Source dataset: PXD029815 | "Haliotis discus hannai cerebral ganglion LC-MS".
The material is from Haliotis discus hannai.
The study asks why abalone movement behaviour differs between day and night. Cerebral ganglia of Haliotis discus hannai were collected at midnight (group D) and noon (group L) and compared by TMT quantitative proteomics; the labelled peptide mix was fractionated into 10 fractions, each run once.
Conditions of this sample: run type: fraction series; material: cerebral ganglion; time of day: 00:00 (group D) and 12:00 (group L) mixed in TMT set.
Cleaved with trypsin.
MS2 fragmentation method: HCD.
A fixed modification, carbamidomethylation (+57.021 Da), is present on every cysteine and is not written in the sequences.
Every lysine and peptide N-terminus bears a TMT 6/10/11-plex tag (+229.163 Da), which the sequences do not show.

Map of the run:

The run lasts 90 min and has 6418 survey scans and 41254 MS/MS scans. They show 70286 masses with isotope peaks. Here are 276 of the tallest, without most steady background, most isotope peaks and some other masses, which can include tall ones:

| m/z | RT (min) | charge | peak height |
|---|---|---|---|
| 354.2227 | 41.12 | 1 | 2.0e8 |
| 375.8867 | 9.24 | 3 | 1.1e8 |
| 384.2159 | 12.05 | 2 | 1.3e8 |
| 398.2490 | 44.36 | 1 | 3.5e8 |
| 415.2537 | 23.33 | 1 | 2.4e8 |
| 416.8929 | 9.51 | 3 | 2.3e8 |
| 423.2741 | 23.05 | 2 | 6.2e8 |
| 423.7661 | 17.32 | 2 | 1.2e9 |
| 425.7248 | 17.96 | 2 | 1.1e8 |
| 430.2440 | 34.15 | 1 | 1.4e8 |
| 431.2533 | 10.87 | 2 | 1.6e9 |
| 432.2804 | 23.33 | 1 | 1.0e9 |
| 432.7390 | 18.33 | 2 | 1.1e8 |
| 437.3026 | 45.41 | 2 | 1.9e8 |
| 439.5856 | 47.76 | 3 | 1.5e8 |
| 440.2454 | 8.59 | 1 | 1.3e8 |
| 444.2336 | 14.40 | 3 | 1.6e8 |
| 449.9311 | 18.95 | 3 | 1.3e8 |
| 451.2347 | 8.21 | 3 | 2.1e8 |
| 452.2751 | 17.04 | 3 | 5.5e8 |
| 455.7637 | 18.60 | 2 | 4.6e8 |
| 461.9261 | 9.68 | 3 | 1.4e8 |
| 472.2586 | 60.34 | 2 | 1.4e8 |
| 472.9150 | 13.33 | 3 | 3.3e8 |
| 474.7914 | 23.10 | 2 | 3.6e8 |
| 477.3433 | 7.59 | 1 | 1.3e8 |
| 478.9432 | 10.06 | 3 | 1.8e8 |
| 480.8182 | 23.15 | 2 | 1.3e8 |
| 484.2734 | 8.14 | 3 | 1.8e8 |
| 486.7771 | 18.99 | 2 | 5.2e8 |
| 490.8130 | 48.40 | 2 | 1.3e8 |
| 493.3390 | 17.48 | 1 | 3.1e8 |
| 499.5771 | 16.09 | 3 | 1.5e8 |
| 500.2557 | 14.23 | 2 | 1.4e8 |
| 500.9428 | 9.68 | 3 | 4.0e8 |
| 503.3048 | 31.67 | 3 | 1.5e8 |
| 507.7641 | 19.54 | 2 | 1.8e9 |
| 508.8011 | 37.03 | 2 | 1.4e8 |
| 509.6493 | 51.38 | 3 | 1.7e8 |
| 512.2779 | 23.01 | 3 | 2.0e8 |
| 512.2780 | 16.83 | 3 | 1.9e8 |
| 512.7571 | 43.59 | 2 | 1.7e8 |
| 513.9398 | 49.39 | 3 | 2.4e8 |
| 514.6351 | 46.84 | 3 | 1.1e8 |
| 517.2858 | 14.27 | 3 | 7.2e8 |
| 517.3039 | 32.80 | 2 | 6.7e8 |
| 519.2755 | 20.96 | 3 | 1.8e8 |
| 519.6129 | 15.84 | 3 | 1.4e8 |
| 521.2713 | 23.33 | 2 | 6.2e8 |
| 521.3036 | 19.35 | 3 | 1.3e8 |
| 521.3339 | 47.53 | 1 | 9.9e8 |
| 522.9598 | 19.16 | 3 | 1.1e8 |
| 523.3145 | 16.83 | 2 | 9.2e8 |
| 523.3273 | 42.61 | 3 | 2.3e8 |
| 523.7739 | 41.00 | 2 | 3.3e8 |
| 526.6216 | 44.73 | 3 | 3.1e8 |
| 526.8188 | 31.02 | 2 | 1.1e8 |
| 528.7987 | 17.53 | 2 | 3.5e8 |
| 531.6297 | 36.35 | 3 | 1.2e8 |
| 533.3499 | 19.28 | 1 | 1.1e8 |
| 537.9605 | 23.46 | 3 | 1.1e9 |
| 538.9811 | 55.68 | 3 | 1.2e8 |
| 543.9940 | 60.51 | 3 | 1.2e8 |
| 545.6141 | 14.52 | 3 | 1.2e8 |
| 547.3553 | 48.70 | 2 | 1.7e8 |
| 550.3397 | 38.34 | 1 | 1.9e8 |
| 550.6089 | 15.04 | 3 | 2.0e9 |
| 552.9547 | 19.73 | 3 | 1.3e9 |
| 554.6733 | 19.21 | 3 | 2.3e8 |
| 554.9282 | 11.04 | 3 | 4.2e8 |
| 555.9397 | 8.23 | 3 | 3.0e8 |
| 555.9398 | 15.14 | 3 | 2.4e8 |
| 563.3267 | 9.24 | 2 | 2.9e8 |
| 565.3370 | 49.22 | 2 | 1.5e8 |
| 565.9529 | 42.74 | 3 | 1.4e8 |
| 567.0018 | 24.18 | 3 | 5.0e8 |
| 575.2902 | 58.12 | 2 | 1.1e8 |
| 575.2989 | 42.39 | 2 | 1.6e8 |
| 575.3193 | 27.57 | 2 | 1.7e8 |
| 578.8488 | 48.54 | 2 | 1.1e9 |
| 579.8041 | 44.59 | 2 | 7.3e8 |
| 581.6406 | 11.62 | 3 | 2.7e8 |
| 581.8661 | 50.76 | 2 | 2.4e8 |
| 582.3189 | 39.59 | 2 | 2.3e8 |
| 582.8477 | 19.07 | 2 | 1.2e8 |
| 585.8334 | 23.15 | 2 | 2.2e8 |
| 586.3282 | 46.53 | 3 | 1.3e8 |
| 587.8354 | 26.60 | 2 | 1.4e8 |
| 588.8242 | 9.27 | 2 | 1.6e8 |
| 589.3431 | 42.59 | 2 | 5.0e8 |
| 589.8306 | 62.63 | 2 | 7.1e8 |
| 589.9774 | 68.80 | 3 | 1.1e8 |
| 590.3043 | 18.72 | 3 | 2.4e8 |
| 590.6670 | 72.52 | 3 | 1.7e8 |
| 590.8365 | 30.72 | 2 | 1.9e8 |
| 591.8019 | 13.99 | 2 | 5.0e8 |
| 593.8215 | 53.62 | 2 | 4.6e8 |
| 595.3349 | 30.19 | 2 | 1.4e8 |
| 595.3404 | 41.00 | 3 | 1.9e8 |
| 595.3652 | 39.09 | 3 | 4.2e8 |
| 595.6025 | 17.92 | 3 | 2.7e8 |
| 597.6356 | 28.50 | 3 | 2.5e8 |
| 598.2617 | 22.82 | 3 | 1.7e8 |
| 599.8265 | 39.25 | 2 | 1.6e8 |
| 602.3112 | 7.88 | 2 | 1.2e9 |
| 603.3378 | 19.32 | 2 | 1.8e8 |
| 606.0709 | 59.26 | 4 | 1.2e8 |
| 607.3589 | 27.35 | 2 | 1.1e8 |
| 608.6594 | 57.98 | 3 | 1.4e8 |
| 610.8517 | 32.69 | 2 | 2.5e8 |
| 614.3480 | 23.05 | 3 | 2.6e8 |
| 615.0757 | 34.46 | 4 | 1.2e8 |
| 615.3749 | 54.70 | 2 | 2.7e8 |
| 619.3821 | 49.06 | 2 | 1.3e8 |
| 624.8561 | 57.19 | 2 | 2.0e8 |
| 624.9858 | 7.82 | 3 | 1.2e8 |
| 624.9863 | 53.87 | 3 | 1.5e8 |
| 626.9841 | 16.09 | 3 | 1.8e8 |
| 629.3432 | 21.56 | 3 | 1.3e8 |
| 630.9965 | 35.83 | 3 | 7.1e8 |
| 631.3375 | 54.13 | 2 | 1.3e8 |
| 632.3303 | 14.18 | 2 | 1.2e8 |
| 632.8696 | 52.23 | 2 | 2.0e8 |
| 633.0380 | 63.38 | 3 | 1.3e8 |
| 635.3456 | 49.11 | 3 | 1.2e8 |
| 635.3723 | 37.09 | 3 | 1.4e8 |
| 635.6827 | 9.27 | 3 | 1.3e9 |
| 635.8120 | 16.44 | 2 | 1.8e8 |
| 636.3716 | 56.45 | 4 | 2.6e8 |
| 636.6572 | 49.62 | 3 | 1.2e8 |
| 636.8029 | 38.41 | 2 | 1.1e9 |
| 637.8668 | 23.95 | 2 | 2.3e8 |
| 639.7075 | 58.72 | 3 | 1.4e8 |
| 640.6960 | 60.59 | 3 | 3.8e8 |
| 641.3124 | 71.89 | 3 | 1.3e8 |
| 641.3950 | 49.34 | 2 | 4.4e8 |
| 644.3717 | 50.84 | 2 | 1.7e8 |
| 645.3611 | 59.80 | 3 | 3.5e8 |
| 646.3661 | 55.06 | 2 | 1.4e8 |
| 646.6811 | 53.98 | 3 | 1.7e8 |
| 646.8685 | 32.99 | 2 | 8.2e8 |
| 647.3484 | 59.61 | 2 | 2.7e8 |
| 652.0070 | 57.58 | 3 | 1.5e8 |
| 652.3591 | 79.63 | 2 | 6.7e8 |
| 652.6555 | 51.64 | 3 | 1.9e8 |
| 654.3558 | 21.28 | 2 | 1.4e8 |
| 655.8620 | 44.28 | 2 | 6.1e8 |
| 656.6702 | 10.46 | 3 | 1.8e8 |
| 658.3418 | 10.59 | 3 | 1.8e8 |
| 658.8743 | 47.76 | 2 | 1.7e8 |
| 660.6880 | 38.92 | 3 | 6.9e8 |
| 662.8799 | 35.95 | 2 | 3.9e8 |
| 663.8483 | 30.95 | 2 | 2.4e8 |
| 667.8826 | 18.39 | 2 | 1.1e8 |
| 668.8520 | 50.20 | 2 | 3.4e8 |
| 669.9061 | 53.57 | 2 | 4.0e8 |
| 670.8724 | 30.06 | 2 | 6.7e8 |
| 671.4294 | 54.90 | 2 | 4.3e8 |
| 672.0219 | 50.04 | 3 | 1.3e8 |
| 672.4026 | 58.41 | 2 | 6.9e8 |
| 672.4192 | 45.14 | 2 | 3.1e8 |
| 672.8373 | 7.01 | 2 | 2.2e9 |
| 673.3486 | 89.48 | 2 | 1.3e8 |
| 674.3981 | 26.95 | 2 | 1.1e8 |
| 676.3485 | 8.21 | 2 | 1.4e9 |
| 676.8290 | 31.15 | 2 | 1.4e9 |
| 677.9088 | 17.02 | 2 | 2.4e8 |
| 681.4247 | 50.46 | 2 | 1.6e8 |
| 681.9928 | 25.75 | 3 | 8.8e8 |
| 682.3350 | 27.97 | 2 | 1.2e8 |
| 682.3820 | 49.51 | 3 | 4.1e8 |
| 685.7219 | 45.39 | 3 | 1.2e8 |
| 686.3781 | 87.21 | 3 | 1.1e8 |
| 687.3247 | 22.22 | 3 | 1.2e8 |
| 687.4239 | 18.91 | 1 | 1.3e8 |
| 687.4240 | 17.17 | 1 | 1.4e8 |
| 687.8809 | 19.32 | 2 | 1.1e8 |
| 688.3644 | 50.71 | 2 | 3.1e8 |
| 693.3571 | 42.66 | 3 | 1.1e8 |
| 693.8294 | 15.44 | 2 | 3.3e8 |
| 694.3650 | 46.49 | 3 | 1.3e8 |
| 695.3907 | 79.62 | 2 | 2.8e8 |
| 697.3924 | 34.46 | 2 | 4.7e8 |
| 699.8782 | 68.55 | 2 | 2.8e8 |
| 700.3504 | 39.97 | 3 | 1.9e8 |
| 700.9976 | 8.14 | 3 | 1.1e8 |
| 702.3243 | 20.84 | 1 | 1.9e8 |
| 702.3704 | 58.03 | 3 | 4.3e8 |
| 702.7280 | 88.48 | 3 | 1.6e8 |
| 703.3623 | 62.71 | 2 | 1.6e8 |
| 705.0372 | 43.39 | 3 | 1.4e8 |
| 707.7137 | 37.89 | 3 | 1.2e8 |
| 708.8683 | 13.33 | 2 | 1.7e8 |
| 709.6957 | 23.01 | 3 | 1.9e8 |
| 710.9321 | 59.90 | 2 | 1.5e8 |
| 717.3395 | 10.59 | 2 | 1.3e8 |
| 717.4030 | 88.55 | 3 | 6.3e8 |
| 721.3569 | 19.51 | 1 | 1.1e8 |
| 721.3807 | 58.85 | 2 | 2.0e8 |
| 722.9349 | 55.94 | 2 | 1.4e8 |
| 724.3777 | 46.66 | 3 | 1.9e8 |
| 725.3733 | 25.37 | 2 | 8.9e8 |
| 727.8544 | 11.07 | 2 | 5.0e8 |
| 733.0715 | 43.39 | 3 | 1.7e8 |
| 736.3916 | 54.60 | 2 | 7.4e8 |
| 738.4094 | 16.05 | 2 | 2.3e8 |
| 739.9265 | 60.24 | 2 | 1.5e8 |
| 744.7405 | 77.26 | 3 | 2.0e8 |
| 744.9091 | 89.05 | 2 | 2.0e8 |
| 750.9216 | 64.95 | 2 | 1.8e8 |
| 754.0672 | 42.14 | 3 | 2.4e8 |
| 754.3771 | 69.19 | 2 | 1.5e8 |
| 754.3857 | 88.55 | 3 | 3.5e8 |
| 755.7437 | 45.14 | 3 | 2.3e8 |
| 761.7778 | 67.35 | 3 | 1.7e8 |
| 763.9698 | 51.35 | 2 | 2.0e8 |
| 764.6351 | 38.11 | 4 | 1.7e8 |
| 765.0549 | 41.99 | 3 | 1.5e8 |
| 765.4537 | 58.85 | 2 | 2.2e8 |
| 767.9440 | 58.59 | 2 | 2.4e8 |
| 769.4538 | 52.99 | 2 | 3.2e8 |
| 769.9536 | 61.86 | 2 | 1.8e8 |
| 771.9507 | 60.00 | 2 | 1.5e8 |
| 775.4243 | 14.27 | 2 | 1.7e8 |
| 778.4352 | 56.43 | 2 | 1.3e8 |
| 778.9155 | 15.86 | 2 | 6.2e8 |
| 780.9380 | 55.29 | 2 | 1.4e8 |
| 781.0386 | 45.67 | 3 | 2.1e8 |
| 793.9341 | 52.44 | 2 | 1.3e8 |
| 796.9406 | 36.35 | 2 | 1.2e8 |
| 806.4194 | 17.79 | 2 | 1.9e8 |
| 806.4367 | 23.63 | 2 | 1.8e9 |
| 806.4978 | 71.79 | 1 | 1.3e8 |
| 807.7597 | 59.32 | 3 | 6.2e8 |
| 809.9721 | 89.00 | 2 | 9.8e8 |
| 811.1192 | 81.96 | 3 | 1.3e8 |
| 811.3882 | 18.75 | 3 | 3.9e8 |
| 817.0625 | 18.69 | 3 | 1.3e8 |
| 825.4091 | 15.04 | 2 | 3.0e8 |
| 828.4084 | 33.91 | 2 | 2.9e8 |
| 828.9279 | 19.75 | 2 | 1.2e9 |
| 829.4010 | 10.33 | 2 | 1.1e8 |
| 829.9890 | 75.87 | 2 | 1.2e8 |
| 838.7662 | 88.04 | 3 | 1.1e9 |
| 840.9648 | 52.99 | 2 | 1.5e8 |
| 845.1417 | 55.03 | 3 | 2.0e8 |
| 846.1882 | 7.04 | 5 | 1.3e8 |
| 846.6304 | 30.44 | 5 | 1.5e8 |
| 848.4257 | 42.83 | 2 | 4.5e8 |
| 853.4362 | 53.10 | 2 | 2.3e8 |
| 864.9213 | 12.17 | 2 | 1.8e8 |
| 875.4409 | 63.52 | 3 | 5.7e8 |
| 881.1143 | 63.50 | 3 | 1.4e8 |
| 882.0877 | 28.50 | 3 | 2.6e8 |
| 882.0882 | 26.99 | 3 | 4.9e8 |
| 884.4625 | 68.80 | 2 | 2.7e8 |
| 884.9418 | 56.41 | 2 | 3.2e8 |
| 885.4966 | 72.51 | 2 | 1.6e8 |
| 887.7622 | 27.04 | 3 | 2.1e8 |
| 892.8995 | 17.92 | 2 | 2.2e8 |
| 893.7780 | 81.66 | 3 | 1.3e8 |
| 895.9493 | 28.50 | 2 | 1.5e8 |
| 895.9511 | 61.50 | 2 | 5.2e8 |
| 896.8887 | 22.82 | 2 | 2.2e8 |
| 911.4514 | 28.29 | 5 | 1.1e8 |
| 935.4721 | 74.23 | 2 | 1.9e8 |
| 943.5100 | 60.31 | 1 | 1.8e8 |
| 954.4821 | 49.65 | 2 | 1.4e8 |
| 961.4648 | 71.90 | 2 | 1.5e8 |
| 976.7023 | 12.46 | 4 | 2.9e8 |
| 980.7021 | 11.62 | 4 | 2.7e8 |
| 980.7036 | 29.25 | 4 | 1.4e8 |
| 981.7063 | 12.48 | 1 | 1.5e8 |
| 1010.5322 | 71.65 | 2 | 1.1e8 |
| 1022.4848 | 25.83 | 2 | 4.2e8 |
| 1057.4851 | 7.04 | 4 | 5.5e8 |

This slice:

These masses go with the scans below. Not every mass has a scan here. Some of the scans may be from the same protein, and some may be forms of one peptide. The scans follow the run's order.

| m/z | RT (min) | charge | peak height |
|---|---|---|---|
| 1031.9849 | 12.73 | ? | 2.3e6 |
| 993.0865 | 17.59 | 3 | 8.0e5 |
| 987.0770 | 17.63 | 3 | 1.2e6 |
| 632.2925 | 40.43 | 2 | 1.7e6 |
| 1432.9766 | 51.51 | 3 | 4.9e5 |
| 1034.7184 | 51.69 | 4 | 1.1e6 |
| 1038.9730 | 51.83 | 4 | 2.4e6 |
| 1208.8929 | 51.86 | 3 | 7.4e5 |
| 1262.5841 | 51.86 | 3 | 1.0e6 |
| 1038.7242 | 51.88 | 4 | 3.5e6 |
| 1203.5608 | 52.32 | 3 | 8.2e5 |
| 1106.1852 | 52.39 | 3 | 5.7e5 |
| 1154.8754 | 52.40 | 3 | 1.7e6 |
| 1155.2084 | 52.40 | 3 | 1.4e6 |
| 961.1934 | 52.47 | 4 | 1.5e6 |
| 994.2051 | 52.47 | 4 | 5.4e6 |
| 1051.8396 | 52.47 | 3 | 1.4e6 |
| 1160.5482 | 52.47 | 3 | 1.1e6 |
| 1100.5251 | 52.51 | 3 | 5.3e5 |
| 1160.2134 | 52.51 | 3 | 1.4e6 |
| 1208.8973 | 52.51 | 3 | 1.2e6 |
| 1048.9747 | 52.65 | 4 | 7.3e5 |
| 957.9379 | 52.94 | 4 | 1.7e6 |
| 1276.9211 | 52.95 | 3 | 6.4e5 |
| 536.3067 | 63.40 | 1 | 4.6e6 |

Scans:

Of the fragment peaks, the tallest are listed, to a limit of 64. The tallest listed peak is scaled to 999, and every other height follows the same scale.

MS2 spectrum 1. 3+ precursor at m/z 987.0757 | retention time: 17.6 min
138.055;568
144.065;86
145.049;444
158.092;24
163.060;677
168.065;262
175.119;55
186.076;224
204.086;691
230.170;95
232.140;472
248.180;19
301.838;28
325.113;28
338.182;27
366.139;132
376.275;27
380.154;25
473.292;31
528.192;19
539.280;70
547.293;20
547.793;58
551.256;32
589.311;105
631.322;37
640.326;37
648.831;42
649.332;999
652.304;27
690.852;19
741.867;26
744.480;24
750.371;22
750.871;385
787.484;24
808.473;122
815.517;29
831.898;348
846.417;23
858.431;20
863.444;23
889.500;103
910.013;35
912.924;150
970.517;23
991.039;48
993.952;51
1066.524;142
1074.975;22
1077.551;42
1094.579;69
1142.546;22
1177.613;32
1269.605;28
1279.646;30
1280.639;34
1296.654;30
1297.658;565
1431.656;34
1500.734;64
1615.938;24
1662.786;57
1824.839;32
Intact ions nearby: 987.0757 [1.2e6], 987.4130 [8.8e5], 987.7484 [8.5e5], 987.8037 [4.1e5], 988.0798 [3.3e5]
Putative IDs:
1. N[Glycan:HexNAc2Hex9]VTFGDGR (prob. 90%)
Assignments: y1 175.119; y2 232.140; y5 551.256; y6 652.304; b6 863.444; y1-NH3 158.092; b6-NH3 846.417; HexNAc fragment oxonium 138.055; HexNAc fragment oxonium 144.065; HexNAc-2H2O oxonium 168.065; HexNAc-H2O oxonium 186.076; HexNAc oxonium 204.086; HexHexNAc oxonium 366.139; Hex2HexNAc oxonium 528.192; Y0²⁺ 547.793; Y1²⁺ 649.332; Y2²⁺ 750.871; Y3²⁺ 831.898; Y4²⁺ 912.924; Y5²⁺ 993.952; Y0 1094.579; Y1 1297.658; Y2 1500.734; Y3 1662.786; Y4 1824.839; intact tag 230.170

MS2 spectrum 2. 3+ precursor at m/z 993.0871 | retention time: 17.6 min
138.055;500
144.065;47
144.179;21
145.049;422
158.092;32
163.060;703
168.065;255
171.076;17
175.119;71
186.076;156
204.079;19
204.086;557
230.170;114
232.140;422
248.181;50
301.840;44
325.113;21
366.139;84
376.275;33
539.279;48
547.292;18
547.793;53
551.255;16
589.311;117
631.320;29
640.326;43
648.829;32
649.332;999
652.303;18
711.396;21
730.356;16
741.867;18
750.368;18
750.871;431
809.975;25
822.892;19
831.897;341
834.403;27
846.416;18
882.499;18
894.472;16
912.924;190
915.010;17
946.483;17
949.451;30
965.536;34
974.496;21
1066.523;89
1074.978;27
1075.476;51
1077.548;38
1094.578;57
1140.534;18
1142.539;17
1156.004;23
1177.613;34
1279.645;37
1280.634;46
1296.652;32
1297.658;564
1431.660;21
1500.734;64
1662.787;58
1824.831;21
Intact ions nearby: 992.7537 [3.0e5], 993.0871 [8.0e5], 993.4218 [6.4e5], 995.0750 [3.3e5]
Putative IDs:
1. NVTFGDGR with an N-glycan of about 1882 Da, composition not settled, taking the precursor as the M+1 isotope peak (prob. 90%)
Assignments: y1 175.119; y2 232.140; y5 551.255; y6 652.303; y1-NH3 158.092; b6-NH3 846.416; HexNAc fragment oxonium 138.055; HexNAc fragment oxonium 144.065; HexNAc-2H2O oxonium 168.065; HexNAc-H2O oxonium 186.076; HexNAc oxonium 204.086; HexHexNAc oxonium 366.139; Y0²⁺ 547.793; Y1²⁺ 649.332; Y2²⁺ 750.871; Y3²⁺ 831.897; Y4²⁺ 912.924; Y0 1094.578; Y1 1297.658; Y2 1500.734; Y3 1662.787; Y4 1824.831; intact tag 230.170

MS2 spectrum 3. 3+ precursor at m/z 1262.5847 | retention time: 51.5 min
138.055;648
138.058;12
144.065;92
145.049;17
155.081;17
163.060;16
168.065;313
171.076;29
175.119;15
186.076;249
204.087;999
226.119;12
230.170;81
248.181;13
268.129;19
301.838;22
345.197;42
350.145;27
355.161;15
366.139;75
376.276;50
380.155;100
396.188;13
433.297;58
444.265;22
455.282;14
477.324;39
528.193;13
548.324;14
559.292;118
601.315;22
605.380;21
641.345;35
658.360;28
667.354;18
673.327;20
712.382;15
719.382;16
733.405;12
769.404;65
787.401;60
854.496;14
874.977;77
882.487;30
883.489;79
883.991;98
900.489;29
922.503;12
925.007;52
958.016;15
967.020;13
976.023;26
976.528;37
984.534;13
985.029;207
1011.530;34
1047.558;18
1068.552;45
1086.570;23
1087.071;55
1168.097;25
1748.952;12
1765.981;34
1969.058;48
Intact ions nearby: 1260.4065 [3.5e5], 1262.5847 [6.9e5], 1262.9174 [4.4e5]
Putative IDs:
1. DVDVELFNQTK carrying about 2020 Da of N-glycan of unsettled composition (prob. 90%)
Assignments: y1 376.276; y2 477.324; y3 605.380; b1 345.197; b2 444.265; b3 559.292; b4 658.360; b5 787.401; b6 900.489; b7 1047.558; HexNAc fragment oxonium 138.055; HexNAc fragment oxonium 144.065; HexNAc-2H2O oxonium 168.065; HexNAc-H2O oxonium 186.076; HexNAc oxonium 204.087; HexHexNAc oxonium 366.139; Hex2HexNAc oxonium 528.193; Y0²⁺ 883.489; Y1²⁺ 985.029; Y2²⁺ 1086.570; Y0 1765.981; Y1 1969.058; intact tag 230.170; Y0²⁺ 13C 883.991; Y2²⁺ 13C 1087.071

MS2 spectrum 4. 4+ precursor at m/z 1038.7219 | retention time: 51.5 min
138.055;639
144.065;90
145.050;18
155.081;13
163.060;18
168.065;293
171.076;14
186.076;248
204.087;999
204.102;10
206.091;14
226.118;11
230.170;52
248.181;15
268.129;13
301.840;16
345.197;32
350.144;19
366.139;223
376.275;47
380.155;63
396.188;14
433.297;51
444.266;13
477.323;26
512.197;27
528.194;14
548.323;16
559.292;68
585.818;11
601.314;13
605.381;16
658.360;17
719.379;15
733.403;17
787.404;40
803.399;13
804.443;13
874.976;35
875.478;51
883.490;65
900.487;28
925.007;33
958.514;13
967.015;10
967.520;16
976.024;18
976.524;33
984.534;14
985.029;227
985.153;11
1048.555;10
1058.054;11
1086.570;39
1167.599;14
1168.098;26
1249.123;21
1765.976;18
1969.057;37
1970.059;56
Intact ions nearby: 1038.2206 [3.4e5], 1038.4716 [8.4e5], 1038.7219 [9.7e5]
Putative IDs:
1. DVDVELFNQTK, glycosylated (about 2385 Da of glycan, composition uncertain), taking the precursor as the M+1 isotope peak (prob. 90%)
Assignments: y1 376.275; y2 477.323; y3 605.381; b1 345.197; b2 444.266; b3 559.292; b4 658.360; b5 787.404; b6 900.487; HexNAc fragment oxonium 138.055; HexNAc fragment oxonium 144.065; HexNAc-2H2O oxonium 168.065; HexNAc-H2O oxonium 186.076; HexNAc oxonium 204.087; HexHexNAc oxonium 366.139; HexHexNAcFuc oxonium 512.197; Hex2HexNAc oxonium 528.194; Y0²⁺ 883.490; Y1²⁺ 985.029; Y1+Fuc²⁺ 1058.054; Y2²⁺ 1086.570; Y3²⁺ 1167.599; Y0 1765.976; Y1 1969.057; intact tag 230.170; Y3²⁺ 13C 1168.098; Y1 13C 1970.059

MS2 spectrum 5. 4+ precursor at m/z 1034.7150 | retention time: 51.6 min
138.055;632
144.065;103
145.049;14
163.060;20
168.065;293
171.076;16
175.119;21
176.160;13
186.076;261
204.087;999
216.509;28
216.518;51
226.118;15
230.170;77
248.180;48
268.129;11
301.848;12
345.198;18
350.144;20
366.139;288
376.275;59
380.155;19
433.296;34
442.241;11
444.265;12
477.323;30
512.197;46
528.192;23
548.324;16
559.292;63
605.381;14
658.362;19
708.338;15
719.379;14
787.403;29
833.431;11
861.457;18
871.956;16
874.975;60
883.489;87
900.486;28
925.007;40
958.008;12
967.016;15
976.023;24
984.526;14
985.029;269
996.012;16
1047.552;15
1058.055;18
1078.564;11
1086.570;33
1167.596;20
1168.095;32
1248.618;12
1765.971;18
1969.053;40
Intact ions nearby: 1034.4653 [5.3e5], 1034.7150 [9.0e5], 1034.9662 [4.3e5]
Putative IDs:
1. DVDVELFNQTK carrying about 2368 Da of N-glycan of unsettled composition, taking the precursor as the M+2 isotope peak (prob. 90%)
Assignments: y1 376.275; y2 477.323; y3 605.381; b1 345.198; b2 444.265; b3 559.292; b4 658.362; b5 787.403; b6 900.486; b7 1047.552; HexNAc fragment oxonium 138.055; HexNAc fragment oxonium 144.065; HexNAc-2H2O oxonium 168.065; HexNAc-H2O oxonium 186.076; HexNAc oxonium 204.087; HexHexNAc oxonium 366.139; HexHexNAcFuc oxonium 512.197; Hex2HexNAc oxonium 528.192; Y0²⁺ 883.489; Y1²⁺ 985.029; Y1+Fuc²⁺ 1058.055; Y2²⁺ 1086.570; Y3²⁺ 1167.596; Y4²⁺ 1248.618; Y0 1765.971; Y1 1969.053; intact tag 230.170; Y3²⁺ 13C 1168.095

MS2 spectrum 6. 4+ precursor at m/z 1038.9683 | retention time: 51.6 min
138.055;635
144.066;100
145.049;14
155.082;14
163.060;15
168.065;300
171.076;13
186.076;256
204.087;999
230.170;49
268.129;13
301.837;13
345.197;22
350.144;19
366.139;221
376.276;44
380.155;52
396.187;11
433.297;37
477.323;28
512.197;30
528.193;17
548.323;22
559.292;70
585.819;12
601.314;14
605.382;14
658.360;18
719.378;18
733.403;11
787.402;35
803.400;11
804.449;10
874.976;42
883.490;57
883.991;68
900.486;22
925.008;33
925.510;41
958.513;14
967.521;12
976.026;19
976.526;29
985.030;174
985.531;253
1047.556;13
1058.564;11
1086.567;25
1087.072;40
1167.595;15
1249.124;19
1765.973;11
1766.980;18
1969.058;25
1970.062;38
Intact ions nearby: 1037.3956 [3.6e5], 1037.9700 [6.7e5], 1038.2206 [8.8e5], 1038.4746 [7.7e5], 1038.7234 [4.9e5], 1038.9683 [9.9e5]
Putative IDs:
1. DVDVELFNQTK, glycosylated (about 2385 Da of glycan, composition uncertain), taking the precursor as the M+2 isotope peak (prob. 90%)
Assignments: y1 376.276; y2 477.323; y3 605.382; b1 345.197; b3 559.292; b4 658.360; b5 787.402; b6 900.486; b7 1047.556; HexNAc fragment oxonium 138.055; HexNAc fragment oxonium 144.066; HexNAc-2H2O oxonium 168.065; HexNAc-H2O oxonium 186.076; HexNAc oxonium 204.087; HexHexNAc oxonium 366.139; HexHexNAcFuc oxonium 512.197; Hex2HexNAc oxonium 528.193; Y0²⁺ 883.490; Y1²⁺ 985.030; Y2²⁺ 1086.567; Y3²⁺ 1167.595; Y0 1765.973; Y1 1969.058; intact tag 230.170; Y0²⁺ 13C 883.991; Y1²⁺ 13C 985.531; Y2²⁺ 13C 1087.072; Y0 13C 1766.980; Y1 13C 1970.062

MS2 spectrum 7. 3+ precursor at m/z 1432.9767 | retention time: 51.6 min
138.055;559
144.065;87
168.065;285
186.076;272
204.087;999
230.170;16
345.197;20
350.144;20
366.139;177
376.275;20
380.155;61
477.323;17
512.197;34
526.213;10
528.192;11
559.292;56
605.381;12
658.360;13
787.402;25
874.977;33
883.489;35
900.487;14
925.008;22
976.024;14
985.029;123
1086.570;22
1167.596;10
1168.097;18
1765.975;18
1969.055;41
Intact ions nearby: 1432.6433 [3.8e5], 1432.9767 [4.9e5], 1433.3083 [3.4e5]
Putative IDs:
1. DVDVELFNQTK carrying about 2530 Da of N-glycan of unsettled composition, taking the precursor as the M+1 isotope peak (prob. 90%)
Assignments: y1 376.275; y2 477.323; y3 605.381; b1 345.197; b3 559.292; b4 658.360; b5 787.402; b6 900.487; HexNAc fragment oxonium 138.055; HexNAc fragment oxonium 144.065; HexNAc-2H2O oxonium 168.065; HexNAc-H2O oxonium 186.076; HexNAc oxonium 204.087; HexHexNAc oxonium 366.139; HexHexNAcFuc oxonium 512.197; Hex2HexNAc oxonium 528.192; Y0²⁺ 883.489; Y1²⁺ 985.029; Y2²⁺ 1086.570; Y3²⁺ 1167.596; Y0 1765.975; Y1 1969.055; intact tag 230.170; Y3²⁺ 13C 1168.097

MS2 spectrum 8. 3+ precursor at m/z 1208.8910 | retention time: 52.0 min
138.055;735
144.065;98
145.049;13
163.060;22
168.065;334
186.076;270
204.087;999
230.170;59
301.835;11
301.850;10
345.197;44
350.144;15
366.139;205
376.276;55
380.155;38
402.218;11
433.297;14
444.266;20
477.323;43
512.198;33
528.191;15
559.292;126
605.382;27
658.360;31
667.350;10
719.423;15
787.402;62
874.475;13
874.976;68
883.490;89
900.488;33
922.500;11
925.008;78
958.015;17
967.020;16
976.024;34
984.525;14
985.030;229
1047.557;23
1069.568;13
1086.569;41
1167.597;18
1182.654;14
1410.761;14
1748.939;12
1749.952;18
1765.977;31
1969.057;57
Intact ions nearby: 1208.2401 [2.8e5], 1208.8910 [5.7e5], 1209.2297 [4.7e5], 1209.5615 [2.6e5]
Putative IDs:
1. DVDVELFNQTK carrying about 1858 Da of N-glycan of unsettled composition, taking the precursor as the M+1 isotope peak (prob. 90%)
Assignments: y1 376.276; y2 477.323; y3 605.382; y4 719.423; b1 345.197; b2 444.266; b3 559.292; b4 658.360; b5 787.402; b6 900.488; b7 1047.557; HexNAc fragment oxonium 138.055; HexNAc fragment oxonium 144.065; HexNAc-2H2O oxonium 168.065; HexNAc-H2O oxonium 186.076; HexNAc oxonium 204.087; HexHexNAc oxonium 366.139; HexHexNAcFuc oxonium 512.198; Hex2HexNAc oxonium 528.191; Y0²⁺ 883.490; Y1²⁺ 985.030; Y2²⁺ 1086.569; Y3²⁺ 1167.597; Y0 1765.977; Y1 1969.057; intact tag 230.170

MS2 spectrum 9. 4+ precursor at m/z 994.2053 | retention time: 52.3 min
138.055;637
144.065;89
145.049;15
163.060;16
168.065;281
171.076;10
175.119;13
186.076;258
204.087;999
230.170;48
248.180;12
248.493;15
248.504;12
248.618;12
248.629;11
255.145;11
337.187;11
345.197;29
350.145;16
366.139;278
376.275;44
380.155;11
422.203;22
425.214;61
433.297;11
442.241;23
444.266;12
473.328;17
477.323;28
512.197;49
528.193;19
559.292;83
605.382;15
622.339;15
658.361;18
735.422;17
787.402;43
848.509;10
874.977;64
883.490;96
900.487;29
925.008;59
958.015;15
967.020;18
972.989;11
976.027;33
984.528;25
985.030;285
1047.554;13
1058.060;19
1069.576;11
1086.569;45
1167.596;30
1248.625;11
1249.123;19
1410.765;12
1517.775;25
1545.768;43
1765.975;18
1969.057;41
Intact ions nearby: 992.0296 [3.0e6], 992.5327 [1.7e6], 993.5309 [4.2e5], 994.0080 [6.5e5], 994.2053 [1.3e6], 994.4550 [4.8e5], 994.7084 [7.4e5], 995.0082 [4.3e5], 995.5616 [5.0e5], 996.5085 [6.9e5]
Putative IDs:
1. DVDVELFNQTK plus an N-glycan near 2206 Da; its composition is open, taking the precursor as the M+2 isotope peak (prob. 90%)
Assignments: y1 376.275; y2 477.323; y3 605.382; b1 345.197; b2 444.266; b3 559.292; b4 658.361; b5 787.402; b6 900.487; b7 1047.554; HexNAc fragment oxonium 138.055; HexNAc fragment oxonium 144.065; HexNAc-2H2O oxonium 168.065; HexNAc-H2O oxonium 186.076; HexNAc oxonium 204.087; HexHexNAc oxonium 366.139; HexHexNAcFuc oxonium 512.197; Hex2HexNAc oxonium 528.193; Y0²⁺ 883.490; Y1²⁺ 985.030; Y1+Fuc²⁺ 1058.060; Y2²⁺ 1086.569; Y3²⁺ 1167.596; Y4²⁺ 1248.625; Y0 1765.975; Y1 1969.057; intact tag 230.170; Y4²⁺ 13C 1249.123

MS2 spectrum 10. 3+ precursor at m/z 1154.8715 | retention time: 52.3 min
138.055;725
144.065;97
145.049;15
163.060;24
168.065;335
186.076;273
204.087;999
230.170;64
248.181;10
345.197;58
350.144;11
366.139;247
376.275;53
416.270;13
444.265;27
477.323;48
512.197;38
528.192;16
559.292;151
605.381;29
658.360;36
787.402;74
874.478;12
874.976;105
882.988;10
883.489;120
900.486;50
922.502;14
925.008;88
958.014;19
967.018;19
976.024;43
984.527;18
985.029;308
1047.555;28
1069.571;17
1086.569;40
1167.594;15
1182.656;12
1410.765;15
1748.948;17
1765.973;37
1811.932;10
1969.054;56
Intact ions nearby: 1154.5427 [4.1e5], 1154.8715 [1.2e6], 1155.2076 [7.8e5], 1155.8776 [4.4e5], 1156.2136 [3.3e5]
Putative IDs:
1. DVDVELFNQTK, glycosylated (about 1696 Da of glycan, composition uncertain), taking the precursor as the M+1 isotope peak (prob. 90%)
Assignments: y1 376.275; y2 477.323; y3 605.381; b1 345.197; b2 444.265; b3 559.292; b4 658.360; b5 787.402; b6 900.486; b7 1047.555; a2 416.270; HexNAc fragment oxonium 138.055; HexNAc fragment oxonium 144.065; HexNAc-2H2O oxonium 168.065; HexNAc-H2O oxonium 186.076; HexNAc oxonium 204.087; HexHexNAc oxonium 366.139; HexHexNAcFuc oxonium 512.197; Hex2HexNAc oxonium 528.192; Y0²⁺ 883.489; Y1²⁺ 985.029; Y2²⁺ 1086.569; Y3²⁺ 1167.594; Y0 1765.973; Y1 1969.054; intact tag 230.170

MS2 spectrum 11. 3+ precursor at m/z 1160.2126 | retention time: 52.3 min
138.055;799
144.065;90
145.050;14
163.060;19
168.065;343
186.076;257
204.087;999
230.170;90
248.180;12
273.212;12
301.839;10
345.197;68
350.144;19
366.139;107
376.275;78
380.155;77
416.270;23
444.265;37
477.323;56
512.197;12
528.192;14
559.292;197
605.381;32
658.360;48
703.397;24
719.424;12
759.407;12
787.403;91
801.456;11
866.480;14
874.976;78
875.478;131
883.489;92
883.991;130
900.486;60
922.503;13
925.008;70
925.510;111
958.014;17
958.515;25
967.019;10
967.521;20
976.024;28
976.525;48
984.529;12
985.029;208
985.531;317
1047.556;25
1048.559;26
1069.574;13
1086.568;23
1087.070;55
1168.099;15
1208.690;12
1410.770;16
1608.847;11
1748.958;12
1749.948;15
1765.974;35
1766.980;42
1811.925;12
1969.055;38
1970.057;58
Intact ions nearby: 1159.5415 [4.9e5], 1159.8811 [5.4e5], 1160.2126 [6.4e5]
Putative IDs:
1. DVDVELFNQTK, glycosylated (about 1712 Da of glycan, composition uncertain), taking the precursor as the M+1 isotope peak (prob. 90%)
Assignments: y1 376.275; y2 477.323; y3 605.381; y4 719.424; b1 345.197; b2 444.265; b3 559.292; b4 658.360; b5 787.403; b6 900.486; b7 1047.556; a2 416.270; a5 759.407; HexNAc fragment oxonium 138.055; HexNAc fragment oxonium 144.065; HexNAc-2H2O oxonium 168.065; HexNAc-H2O oxonium 186.076; HexNAc oxonium 204.087; HexHexNAc oxonium 366.139; HexHexNAcFuc oxonium 512.197; Hex2HexNAc oxonium 528.192; Y0²⁺ 883.489; Y1²⁺ 985.029; Y2²⁺ 1086.568; Y0 1765.974; Y1 1969.055; intact tag 230.170; Y0²⁺ 13C 883.991; Y1²⁺ 13C 985.531; b7 13C 1048.559; Y2²⁺ 13C 1087.070; Y0 13C 1766.980; Y1 13C 1970.057

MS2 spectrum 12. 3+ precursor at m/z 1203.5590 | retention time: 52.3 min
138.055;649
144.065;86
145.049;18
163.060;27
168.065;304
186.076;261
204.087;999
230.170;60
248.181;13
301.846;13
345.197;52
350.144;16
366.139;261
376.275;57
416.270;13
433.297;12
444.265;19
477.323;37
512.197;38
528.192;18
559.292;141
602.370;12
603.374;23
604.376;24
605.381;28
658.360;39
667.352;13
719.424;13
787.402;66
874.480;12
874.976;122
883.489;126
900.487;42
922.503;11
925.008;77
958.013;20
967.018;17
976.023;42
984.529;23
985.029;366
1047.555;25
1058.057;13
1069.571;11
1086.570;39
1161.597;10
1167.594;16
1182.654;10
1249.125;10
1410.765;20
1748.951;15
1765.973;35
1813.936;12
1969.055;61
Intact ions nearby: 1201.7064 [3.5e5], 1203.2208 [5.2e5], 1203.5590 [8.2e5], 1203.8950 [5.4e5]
Putative IDs:
1. DVDVELFNQTK carrying about 1841 Da of N-glycan of unsettled composition, taking the precursor as the M+2 isotope peak (prob. 90%)
Assignments: y1 376.275; y2 477.323; y3 605.381; y4 719.424; b1 345.197; b2 444.265; b3 559.292; b4 658.360; b5 787.402; b6 900.487; b7 1047.555; b8 1161.597; a2 416.270; HexNAc fragment oxonium 138.055; HexNAc fragment oxonium 144.065; HexNAc-2H2O oxonium 168.065; HexNAc-H2O oxonium 186.076; HexNAc oxonium 204.087; HexHexNAc oxonium 366.139; HexHexNAcFuc oxonium 512.197; Hex2HexNAc oxonium 528.192; Y0²⁺ 883.489; Y1²⁺ 985.029; Y1+Fuc²⁺ 1058.057; Y2²⁺ 1086.570; Y3²⁺ 1167.594; Y0 1765.973; Y1 1969.055; intact tag 230.170

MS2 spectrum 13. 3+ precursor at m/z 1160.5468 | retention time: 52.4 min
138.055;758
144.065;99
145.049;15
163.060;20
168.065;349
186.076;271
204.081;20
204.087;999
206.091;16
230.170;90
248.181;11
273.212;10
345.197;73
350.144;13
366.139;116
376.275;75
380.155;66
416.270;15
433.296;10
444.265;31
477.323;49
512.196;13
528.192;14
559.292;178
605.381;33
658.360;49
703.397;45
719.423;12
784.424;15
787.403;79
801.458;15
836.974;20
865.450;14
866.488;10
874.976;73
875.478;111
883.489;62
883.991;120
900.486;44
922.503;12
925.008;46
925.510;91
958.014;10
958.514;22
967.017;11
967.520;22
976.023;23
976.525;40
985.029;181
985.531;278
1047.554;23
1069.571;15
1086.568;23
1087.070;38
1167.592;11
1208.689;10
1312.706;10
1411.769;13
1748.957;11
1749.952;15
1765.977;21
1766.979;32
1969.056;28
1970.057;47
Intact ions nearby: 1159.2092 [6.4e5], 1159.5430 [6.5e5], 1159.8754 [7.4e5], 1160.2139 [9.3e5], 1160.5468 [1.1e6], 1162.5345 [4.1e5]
Putative IDs:
1. DVDVELFNQTK plus an N-glycan near 1712 Da; its composition is open, taking the precursor as the M+2 isotope peak (prob. 90%)
Assignments: y1 376.275; y2 477.323; y3 605.381; y4 719.423; y5 866.488; b1 345.197; b2 444.265; b3 559.292; b4 658.360; b5 787.403; b6 900.486; b7 1047.554; a2 416.270; HexNAc fragment oxonium 138.055; HexNAc fragment oxonium 144.065; HexNAc-2H2O oxonium 168.065; HexNAc-H2O oxonium 186.076; HexNAc oxonium 204.087; HexHexNAc oxonium 366.139; HexHexNAcFuc oxonium 512.196; Hex2HexNAc oxonium 528.192; Y0²⁺ 883.489; Y1²⁺ 985.029; Y2²⁺ 1086.568; Y3²⁺ 1167.592; Y0 1765.977; Y1 1969.056; intact tag 230.170; Y0²⁺ 13C 883.991; Y1²⁺ 13C 985.531; Y2²⁺ 13C 1087.070; Y0 13C 1766.979; Y1 13C 1970.057

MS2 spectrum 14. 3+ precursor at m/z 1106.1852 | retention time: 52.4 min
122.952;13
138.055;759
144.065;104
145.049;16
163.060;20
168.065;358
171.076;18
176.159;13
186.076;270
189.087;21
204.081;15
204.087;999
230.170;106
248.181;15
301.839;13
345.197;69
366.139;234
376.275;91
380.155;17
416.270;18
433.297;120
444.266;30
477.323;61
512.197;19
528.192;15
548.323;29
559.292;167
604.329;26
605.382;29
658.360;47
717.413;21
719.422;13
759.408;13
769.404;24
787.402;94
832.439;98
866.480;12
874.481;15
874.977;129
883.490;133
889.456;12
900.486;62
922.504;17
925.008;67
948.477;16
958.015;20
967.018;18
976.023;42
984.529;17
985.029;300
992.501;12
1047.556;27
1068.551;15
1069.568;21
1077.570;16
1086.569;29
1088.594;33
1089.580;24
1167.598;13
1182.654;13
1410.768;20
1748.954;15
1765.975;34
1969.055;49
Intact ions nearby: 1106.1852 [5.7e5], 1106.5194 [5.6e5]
Putative IDs:
1. DVDVELFNQTK carrying about 1550 Da of N-glycan of unsettled composition, taking the precursor as the M+1 isotope peak (prob. 90%)
Assignments: y1 376.275; y2 477.323; y3 605.382; y4 719.422; b1 345.197; b2 444.266; b3 559.292; b4 658.360; b5 787.402; b6 900.486; b7 1047.556; a2 416.270; a5 759.408; HexNAc fragment oxonium 138.055; HexNAc fragment oxonium 144.065; HexNAc-2H2O oxonium 168.065; HexNAc-H2O oxonium 186.076; HexNAc oxonium 204.087; HexHexNAc oxonium 366.139; HexHexNAcFuc oxonium 512.197; Hex2HexNAc oxonium 528.192; Y0²⁺ 883.490; Y1²⁺ 985.029; Y2²⁺ 1086.569; Y3²⁺ 1167.598; Y0 1765.975; Y1 1969.055; intact tag 230.170

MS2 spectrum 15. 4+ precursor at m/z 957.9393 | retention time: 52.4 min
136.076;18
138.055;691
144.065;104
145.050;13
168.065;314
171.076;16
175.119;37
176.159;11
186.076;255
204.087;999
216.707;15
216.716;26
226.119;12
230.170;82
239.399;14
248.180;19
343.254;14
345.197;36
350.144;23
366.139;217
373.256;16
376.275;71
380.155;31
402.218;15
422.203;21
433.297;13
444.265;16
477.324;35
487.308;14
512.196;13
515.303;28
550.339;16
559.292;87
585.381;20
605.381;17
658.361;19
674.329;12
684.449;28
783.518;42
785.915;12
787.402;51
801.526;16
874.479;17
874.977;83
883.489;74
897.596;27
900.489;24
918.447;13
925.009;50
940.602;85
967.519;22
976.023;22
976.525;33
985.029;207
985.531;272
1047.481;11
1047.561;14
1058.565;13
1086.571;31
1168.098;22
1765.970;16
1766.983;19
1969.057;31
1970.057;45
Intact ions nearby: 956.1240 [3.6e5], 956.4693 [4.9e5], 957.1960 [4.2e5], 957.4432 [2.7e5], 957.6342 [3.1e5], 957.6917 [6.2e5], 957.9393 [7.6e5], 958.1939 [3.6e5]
Putative IDs:
1. DVDVELFNQTK plus an N-glycan near 2061 Da; its composition is open, taking the precursor as the M+2 isotope peak (prob. 90%)
Assignments: y1 376.275; y2 477.324; y3 605.381; b1 345.197; b2 444.265; b3 559.292; b4 658.361; b5 787.402; b6 900.489; b7 1047.561; HexNAc fragment oxonium 138.055; HexNAc fragment oxonium 144.065; HexNAc-2H2O oxonium 168.065; HexNAc-H2O oxonium 186.076; HexNAc oxonium 204.087; HexHexNAc oxonium 366.139; HexHexNAcFuc oxonium 512.196; Y0²⁺ 883.489; Y1²⁺ 985.029; Y2²⁺ 1086.571; Y0 1765.970; Y1 1969.057; intact tag 230.170; Y1²⁺ 13C 985.531; Y0 13C 1766.983; Y1 13C 1970.057

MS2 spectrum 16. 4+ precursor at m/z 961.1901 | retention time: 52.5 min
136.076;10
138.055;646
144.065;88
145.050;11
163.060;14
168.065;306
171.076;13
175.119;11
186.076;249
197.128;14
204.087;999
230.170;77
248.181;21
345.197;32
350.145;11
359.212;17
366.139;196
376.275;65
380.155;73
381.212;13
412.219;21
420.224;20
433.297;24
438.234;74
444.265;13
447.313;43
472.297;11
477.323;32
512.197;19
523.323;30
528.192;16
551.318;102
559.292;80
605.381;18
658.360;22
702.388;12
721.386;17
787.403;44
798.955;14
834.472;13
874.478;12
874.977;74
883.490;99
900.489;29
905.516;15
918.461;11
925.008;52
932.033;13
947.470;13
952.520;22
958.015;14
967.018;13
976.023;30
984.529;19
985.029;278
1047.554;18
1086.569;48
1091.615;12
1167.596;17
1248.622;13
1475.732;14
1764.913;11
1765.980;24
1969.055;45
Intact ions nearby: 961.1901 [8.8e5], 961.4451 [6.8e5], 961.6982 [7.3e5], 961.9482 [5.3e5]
Putative IDs:
1. DVDVELFNQTK carrying about 2076 Da of N-glycan of unsettled composition (prob. 90%)
Assignments: y1 376.275; y2 477.323; y3 605.381; b1 345.197; b2 444.265; b3 559.292; b4 658.360; b5 787.403; b6 900.489; b7 1047.554; HexNAc fragment oxonium 138.055; HexNAc fragment oxonium 144.065; HexNAc-2H2O oxonium 168.065; HexNAc-H2O oxonium 186.076; HexNAc oxonium 204.087; HexHexNAc oxonium 366.139; Hex2HexNAc oxonium 528.192; Y0²⁺ 883.490; Y1²⁺ 985.029; Y2²⁺ 1086.569; Y3²⁺ 1167.596; Y4²⁺ 1248.622; Y0 1765.980; Y1 1969.055; intact tag 230.170

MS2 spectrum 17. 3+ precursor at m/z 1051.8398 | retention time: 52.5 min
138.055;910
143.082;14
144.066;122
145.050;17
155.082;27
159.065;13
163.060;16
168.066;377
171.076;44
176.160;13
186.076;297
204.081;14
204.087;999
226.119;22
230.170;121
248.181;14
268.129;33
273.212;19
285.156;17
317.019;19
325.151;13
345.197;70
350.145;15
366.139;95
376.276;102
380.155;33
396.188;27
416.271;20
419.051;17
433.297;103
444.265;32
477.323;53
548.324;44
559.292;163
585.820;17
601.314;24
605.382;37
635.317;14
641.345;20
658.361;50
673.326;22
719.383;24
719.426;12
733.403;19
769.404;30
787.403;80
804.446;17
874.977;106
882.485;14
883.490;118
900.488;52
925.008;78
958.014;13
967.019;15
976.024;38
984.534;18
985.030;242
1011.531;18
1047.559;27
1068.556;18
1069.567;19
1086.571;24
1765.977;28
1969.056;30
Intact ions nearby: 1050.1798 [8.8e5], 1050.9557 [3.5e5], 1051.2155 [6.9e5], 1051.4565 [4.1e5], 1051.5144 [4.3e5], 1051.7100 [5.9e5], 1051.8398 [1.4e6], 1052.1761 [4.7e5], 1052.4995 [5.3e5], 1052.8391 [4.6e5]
Putative IDs:
1. DVDVELFNQTK with an N-glycan of about 1388 Da, composition not settled (prob. 90%)
Assignments: y1 376.276; y2 477.323; y3 605.382; y4 719.426; b1 345.197; b2 444.265; b3 559.292; b4 658.361; b5 787.403; b6 900.488; b7 1047.559; a2 416.271; HexNAc fragment oxonium 138.055; HexNAc fragment oxonium 144.066; HexNAc-2H2O oxonium 168.066; HexNAc-H2O oxonium 186.076; HexNAc oxonium 204.087; HexHexNAc oxonium 366.139; Y0²⁺ 883.490; Y1²⁺ 985.030; Y2²⁺ 1086.571; Y0 1765.977; Y1 1969.056; intact tag 230.170

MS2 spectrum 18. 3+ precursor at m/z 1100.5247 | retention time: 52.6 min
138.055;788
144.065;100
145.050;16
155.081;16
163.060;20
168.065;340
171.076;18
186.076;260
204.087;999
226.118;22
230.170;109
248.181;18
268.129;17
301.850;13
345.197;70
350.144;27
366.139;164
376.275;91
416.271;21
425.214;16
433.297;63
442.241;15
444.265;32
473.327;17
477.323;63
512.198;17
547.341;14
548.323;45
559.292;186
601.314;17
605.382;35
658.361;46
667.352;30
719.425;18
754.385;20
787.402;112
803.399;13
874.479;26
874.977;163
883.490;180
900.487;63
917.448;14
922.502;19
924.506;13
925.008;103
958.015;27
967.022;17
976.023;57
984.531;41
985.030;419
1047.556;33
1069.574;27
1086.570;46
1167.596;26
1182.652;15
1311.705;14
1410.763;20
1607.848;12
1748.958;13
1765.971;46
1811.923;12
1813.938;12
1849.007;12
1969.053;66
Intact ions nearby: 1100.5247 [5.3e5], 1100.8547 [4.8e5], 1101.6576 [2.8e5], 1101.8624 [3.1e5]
Putative IDs:
1. DVDVELFNQTK, glycosylated (about 1534 Da of glycan, composition uncertain) (prob. 90%)
Assignments: y1 376.275; y2 477.323; y3 605.382; y4 719.425; b1 345.197; b2 444.265; b3 559.292; b4 658.361; b5 787.402; b6 900.487; b7 1047.556; a2 416.271; HexNAc fragment oxonium 138.055; HexNAc fragment oxonium 144.065; HexNAc-2H2O oxonium 168.065; HexNAc-H2O oxonium 186.076; HexNAc oxonium 204.087; HexHexNAc oxonium 366.139; HexHexNAcFuc oxonium 512.198; Y0²⁺ 883.490; Y1²⁺ 985.030; Y2²⁺ 1086.570; Y3²⁺ 1167.596; Y0 1765.971; Y1 1969.053; intact tag 230.170

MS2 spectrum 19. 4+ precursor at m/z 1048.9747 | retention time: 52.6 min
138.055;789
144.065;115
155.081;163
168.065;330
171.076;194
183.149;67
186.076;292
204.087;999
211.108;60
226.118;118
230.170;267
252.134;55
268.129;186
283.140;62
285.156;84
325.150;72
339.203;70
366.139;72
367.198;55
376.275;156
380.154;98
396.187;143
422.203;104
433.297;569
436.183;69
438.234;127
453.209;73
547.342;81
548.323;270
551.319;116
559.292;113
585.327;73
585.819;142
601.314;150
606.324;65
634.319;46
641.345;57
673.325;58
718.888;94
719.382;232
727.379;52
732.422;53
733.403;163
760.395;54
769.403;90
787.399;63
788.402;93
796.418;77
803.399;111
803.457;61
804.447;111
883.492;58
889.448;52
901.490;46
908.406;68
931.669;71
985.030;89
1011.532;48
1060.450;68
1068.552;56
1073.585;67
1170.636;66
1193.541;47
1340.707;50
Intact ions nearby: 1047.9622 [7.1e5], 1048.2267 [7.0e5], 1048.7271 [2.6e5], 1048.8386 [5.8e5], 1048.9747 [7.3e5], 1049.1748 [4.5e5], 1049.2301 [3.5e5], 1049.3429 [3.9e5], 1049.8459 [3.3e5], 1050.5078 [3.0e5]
Putative IDs:
1. DVDVELFNQTK with an N-glycan of about 2426 Da, composition not settled, taking the precursor as the M+1 isotope peak (prob. 90%)
Assignments: y1 376.275; b3 559.292; b5 787.399; b5-H2O 769.403; HexNAc fragment oxonium 138.055; HexNAc fragment oxonium 144.065; HexNAc-2H2O oxonium 168.065; HexNAc-H2O oxonium 186.076; HexNAc oxonium 204.087; HexHexNAc oxonium 366.139; Y0²⁺ 883.492; Y1²⁺ 985.030; intact tag 230.170

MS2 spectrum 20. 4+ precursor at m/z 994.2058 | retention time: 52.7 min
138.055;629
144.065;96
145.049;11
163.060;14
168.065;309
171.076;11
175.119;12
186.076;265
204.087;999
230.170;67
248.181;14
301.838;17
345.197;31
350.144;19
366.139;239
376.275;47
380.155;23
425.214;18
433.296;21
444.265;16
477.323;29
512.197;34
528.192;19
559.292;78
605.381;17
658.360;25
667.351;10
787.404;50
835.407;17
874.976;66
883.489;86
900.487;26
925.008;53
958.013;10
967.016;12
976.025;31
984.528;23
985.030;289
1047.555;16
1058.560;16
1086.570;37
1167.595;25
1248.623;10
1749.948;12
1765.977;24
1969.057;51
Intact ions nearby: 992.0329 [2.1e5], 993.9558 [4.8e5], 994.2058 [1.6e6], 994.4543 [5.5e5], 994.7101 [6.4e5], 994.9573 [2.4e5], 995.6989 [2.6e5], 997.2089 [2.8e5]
Putative IDs:
1. DVDVELFNQTK, glycosylated (about 2206 Da of glycan, composition uncertain), taking the precursor as the M+2 isotope peak (prob. 90%)
Assignments: y1 376.275; y2 477.323; y3 605.381; b1 345.197; b2 444.265; b3 559.292; b4 658.360; b5 787.404; b6 900.487; b7 1047.555; HexNAc fragment oxonium 138.055; HexNAc fragment oxonium 144.065; HexNAc-2H2O oxonium 168.065; HexNAc-H2O oxonium 186.076; HexNAc oxonium 204.087; HexHexNAc oxonium 366.139; HexHexNAcFuc oxonium 512.197; Hex2HexNAc oxonium 528.192; Y0²⁺ 883.489; Y1²⁺ 985.030; Y2²⁺ 1086.570; Y3²⁺ 1167.595; Y4²⁺ 1248.623; Y0 1765.977; Y1 1969.057; intact tag 230.170

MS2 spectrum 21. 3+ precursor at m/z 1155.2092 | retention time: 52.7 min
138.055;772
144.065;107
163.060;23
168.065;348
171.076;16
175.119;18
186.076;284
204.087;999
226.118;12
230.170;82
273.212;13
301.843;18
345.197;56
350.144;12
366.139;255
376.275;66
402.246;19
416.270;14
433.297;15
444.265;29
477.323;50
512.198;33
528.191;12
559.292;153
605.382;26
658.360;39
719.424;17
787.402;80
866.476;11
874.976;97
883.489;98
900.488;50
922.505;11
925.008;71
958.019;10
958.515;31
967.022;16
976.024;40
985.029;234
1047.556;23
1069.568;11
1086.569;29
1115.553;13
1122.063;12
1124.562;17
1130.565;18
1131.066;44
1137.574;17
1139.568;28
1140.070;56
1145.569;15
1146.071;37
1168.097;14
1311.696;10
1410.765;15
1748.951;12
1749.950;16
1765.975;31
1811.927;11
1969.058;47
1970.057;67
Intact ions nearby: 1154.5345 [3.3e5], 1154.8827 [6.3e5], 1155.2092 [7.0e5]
Putative IDs:
1. DVDVELFNQTK plus an N-glycan near 1696 Da; its composition is open, taking the precursor as the M+2 isotope peak (prob. 90%)
Assignments: y1 376.275; y2 477.323; y3 605.382; y4 719.424; b1 345.197; b2 444.265; b3 559.292; b4 658.360; b5 787.402; b6 900.488; b7 1047.556; a2 416.270; HexNAc fragment oxonium 138.055; HexNAc fragment oxonium 144.065; HexNAc-2H2O oxonium 168.065; HexNAc-H2O oxonium 186.076; HexNAc oxonium 204.087; HexHexNAc oxonium 366.139; HexHexNAcFuc oxonium 512.198; Hex2HexNAc oxonium 528.191; Y0²⁺ 883.489; Y1²⁺ 985.029; Y2²⁺ 1086.569; Y0 1765.975; Y1 1969.058; intact tag 230.170; Y1 13C 1970.057

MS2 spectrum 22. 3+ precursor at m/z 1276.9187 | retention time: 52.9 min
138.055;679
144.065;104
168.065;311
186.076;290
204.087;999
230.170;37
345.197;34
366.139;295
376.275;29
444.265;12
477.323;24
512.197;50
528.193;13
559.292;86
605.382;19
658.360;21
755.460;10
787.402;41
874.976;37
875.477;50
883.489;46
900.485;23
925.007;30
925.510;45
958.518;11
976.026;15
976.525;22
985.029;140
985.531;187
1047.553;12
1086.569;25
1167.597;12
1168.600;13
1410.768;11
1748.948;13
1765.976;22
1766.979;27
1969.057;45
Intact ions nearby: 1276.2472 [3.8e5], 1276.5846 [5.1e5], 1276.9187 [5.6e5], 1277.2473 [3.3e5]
Putative IDs:
1. DVDVELFNQTK with an N-glycan of about 2061 Da, composition not settled, taking the precursor as the M+2 isotope peak (prob. 90%)
Assignments: y1 376.275; y2 477.323; y3 605.382; b1 345.197; b2 444.265; b3 559.292; b4 658.360; b5 787.402; b6 900.485; b7 1047.553; HexNAc fragment oxonium 138.055; HexNAc fragment oxonium 144.065; HexNAc-2H2O oxonium 168.065; HexNAc-H2O oxonium 186.076; HexNAc oxonium 204.087; HexHexNAc oxonium 366.139; HexHexNAcFuc oxonium 512.197; Hex2HexNAc oxonium 528.193; Y0²⁺ 883.489; Y1²⁺ 985.029; Y2²⁺ 1086.569; Y3²⁺ 1167.597; Y0 1765.976; Y1 1969.057; intact tag 230.170; Y1²⁺ 13C 985.531; Y0 13C 1766.979

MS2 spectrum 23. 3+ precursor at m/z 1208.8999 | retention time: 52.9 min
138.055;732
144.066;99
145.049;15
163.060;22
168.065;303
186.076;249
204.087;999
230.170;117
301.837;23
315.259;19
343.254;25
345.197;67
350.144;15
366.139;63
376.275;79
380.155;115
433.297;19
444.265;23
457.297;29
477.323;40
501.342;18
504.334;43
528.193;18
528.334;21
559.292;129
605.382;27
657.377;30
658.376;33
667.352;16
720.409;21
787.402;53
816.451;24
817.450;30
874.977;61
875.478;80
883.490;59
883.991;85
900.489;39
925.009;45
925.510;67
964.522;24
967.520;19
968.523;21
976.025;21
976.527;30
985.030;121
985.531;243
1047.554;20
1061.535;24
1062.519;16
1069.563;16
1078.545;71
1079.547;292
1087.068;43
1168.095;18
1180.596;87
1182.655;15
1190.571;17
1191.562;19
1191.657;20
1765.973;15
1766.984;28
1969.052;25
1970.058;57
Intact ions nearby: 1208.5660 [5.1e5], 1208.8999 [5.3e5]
Putative IDs:
1. DVDVELFNQTK with an N-glycan of about 1858 Da, composition not settled, taking the precursor as the M+1 isotope peak (prob. 90%)
Assignments: y1 376.275; y2 477.323; y3 605.382; b1 345.197; b2 444.265; b3 559.292; b5 787.402; b6 900.489; b7 1047.554; HexNAc fragment oxonium 138.055; HexNAc fragment oxonium 144.066; HexNAc-2H2O oxonium 168.065; HexNAc-H2O oxonium 186.076; HexNAc oxonium 204.087; HexHexNAc oxonium 366.139; Hex2HexNAc oxonium 528.193; Y0²⁺ 883.490; Y1²⁺ 985.030; Y0 1765.973; Y1 1969.052; intact tag 230.170; Y0²⁺ 13C 883.991; Y1²⁺ 13C 985.531; Y0 13C 1766.984; Y1 13C 1970.058

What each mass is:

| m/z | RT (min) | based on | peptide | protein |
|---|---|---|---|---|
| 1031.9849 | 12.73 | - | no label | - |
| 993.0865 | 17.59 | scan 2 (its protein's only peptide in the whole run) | NVTFGDGR carrying about 1882 Da of N-glycan of unsettled composition, taking the precursor as the M+1 isotope peak | Metalloprotease (A0A0E3IRT4) (rests on one peptide) |
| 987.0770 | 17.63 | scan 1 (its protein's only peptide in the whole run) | N[Glycan:HexNAc2Hex9]VTFGDGR | Metalloprotease (A0A0E3IRT4) (rests on one peptide) |
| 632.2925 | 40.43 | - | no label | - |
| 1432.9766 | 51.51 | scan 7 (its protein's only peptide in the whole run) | DVDVELFNQTK, glycosylated (about 2530 Da of glycan, composition uncertain), taking the precursor as the M+1 isotope peak | Hemocyanin type 1 (A0A7R6RYX0) (rests on one peptide) |
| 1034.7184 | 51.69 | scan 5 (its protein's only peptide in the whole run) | DVDVELFNQTK carrying about 2368 Da of N-glycan of unsettled composition, taking the precursor as the M+2 isotope peak | Hemocyanin type 1 (A0A7R6RYX0) (rests on one peptide) |
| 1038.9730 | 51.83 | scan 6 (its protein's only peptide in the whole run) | DVDVELFNQTK, glycosylated (about 2385 Da of glycan, composition uncertain), taking the precursor as the M+2 isotope peak | Hemocyanin type 1 (A0A7R6RYX0) (rests on one peptide) |
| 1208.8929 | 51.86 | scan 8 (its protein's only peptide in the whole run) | DVDVELFNQTK with an N-glycan of about 1858 Da, composition not settled, taking the precursor as the M+1 isotope peak | Hemocyanin type 1 (A0A7R6RYX0) (rests on one peptide) |
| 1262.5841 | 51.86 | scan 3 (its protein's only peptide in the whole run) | DVDVELFNQTK with an N-glycan of about 2020 Da, composition not settled | Hemocyanin type 1 (A0A7R6RYX0) (rests on one peptide) |
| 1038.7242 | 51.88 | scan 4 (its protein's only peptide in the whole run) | DVDVELFNQTK plus an N-glycan near 2385 Da; its composition is open, taking the precursor as the M+1 isotope peak | Hemocyanin type 1 (A0A7R6RYX0) (rests on one peptide) |
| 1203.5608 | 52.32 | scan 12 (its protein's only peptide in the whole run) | DVDVELFNQTK plus an N-glycan near 1841 Da; its composition is open, taking the precursor as the M+2 isotope peak | Hemocyanin type 1 (A0A7R6RYX0) (rests on one peptide) |
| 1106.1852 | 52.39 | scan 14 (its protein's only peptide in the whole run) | DVDVELFNQTK, glycosylated (about 1550 Da of glycan, composition uncertain), taking the precursor as the M+1 isotope peak | Hemocyanin type 1 (A0A7R6RYX0) (rests on one peptide) |
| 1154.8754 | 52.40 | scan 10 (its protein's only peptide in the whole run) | DVDVELFNQTK plus an N-glycan near 1696 Da; its composition is open, taking the precursor as the M+1 isotope peak | Hemocyanin type 1 (A0A7R6RYX0) (rests on one peptide) |
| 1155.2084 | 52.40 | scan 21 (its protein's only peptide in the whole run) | DVDVELFNQTK plus an N-glycan near 1696 Da; its composition is open, taking the precursor as the M+2 isotope peak | Hemocyanin type 1 (A0A7R6RYX0) (rests on one peptide) |
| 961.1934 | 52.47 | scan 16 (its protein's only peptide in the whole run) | DVDVELFNQTK with an N-glycan of about 2076 Da, composition not settled | Hemocyanin type 1 (A0A7R6RYX0) (rests on one peptide) |
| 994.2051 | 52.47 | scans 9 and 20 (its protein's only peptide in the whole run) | DVDVELFNQTK, glycosylated (about 2206 Da of glycan, composition uncertain), taking the precursor as the M+2 isotope peak | Hemocyanin type 1 (A0A7R6RYX0) (rests on one peptide) |
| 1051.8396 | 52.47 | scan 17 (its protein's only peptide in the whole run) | DVDVELFNQTK with an N-glycan of about 1388 Da, composition not settled | Hemocyanin type 1 (A0A7R6RYX0) (rests on one peptide) |
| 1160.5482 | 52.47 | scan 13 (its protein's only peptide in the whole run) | DVDVELFNQTK carrying about 1712 Da of N-glycan of unsettled composition, taking the precursor as the M+2 isotope peak | Hemocyanin type 1 (A0A7R6RYX0) (rests on one peptide) |
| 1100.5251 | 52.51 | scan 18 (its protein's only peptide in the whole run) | DVDVELFNQTK carrying about 1534 Da of N-glycan of unsettled composition | Hemocyanin type 1 (A0A7R6RYX0) (rests on one peptide) |
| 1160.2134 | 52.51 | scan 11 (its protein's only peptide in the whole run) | DVDVELFNQTK plus an N-glycan near 1712 Da; its composition is open, taking the precursor as the M+1 isotope peak | Hemocyanin type 1 (A0A7R6RYX0) (rests on one peptide) |
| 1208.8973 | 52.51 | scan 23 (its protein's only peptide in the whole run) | DVDVELFNQTK carrying about 1858 Da of N-glycan of unsettled composition, taking the precursor as the M+1 isotope peak | Hemocyanin type 1 (A0A7R6RYX0) (rests on one peptide) |
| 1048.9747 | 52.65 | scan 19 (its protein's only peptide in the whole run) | DVDVELFNQTK carrying about 2426 Da of N-glycan of unsettled composition, taking the precursor as the M+1 isotope peak | Hemocyanin type 1 (A0A7R6RYX0) (rests on one peptide) |
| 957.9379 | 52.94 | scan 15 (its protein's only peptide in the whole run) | DVDVELFNQTK carrying about 2061 Da of N-glycan of unsettled composition, taking the precursor as the M+2 isotope peak | Hemocyanin type 1 (A0A7R6RYX0) (rests on one peptide) |
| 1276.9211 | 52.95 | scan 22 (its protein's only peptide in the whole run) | DVDVELFNQTK with an N-glycan of about 2061 Da, composition not settled, taking the precursor as the M+2 isotope peak | Hemocyanin type 1 (A0A7R6RYX0) (rests on one peptide) |
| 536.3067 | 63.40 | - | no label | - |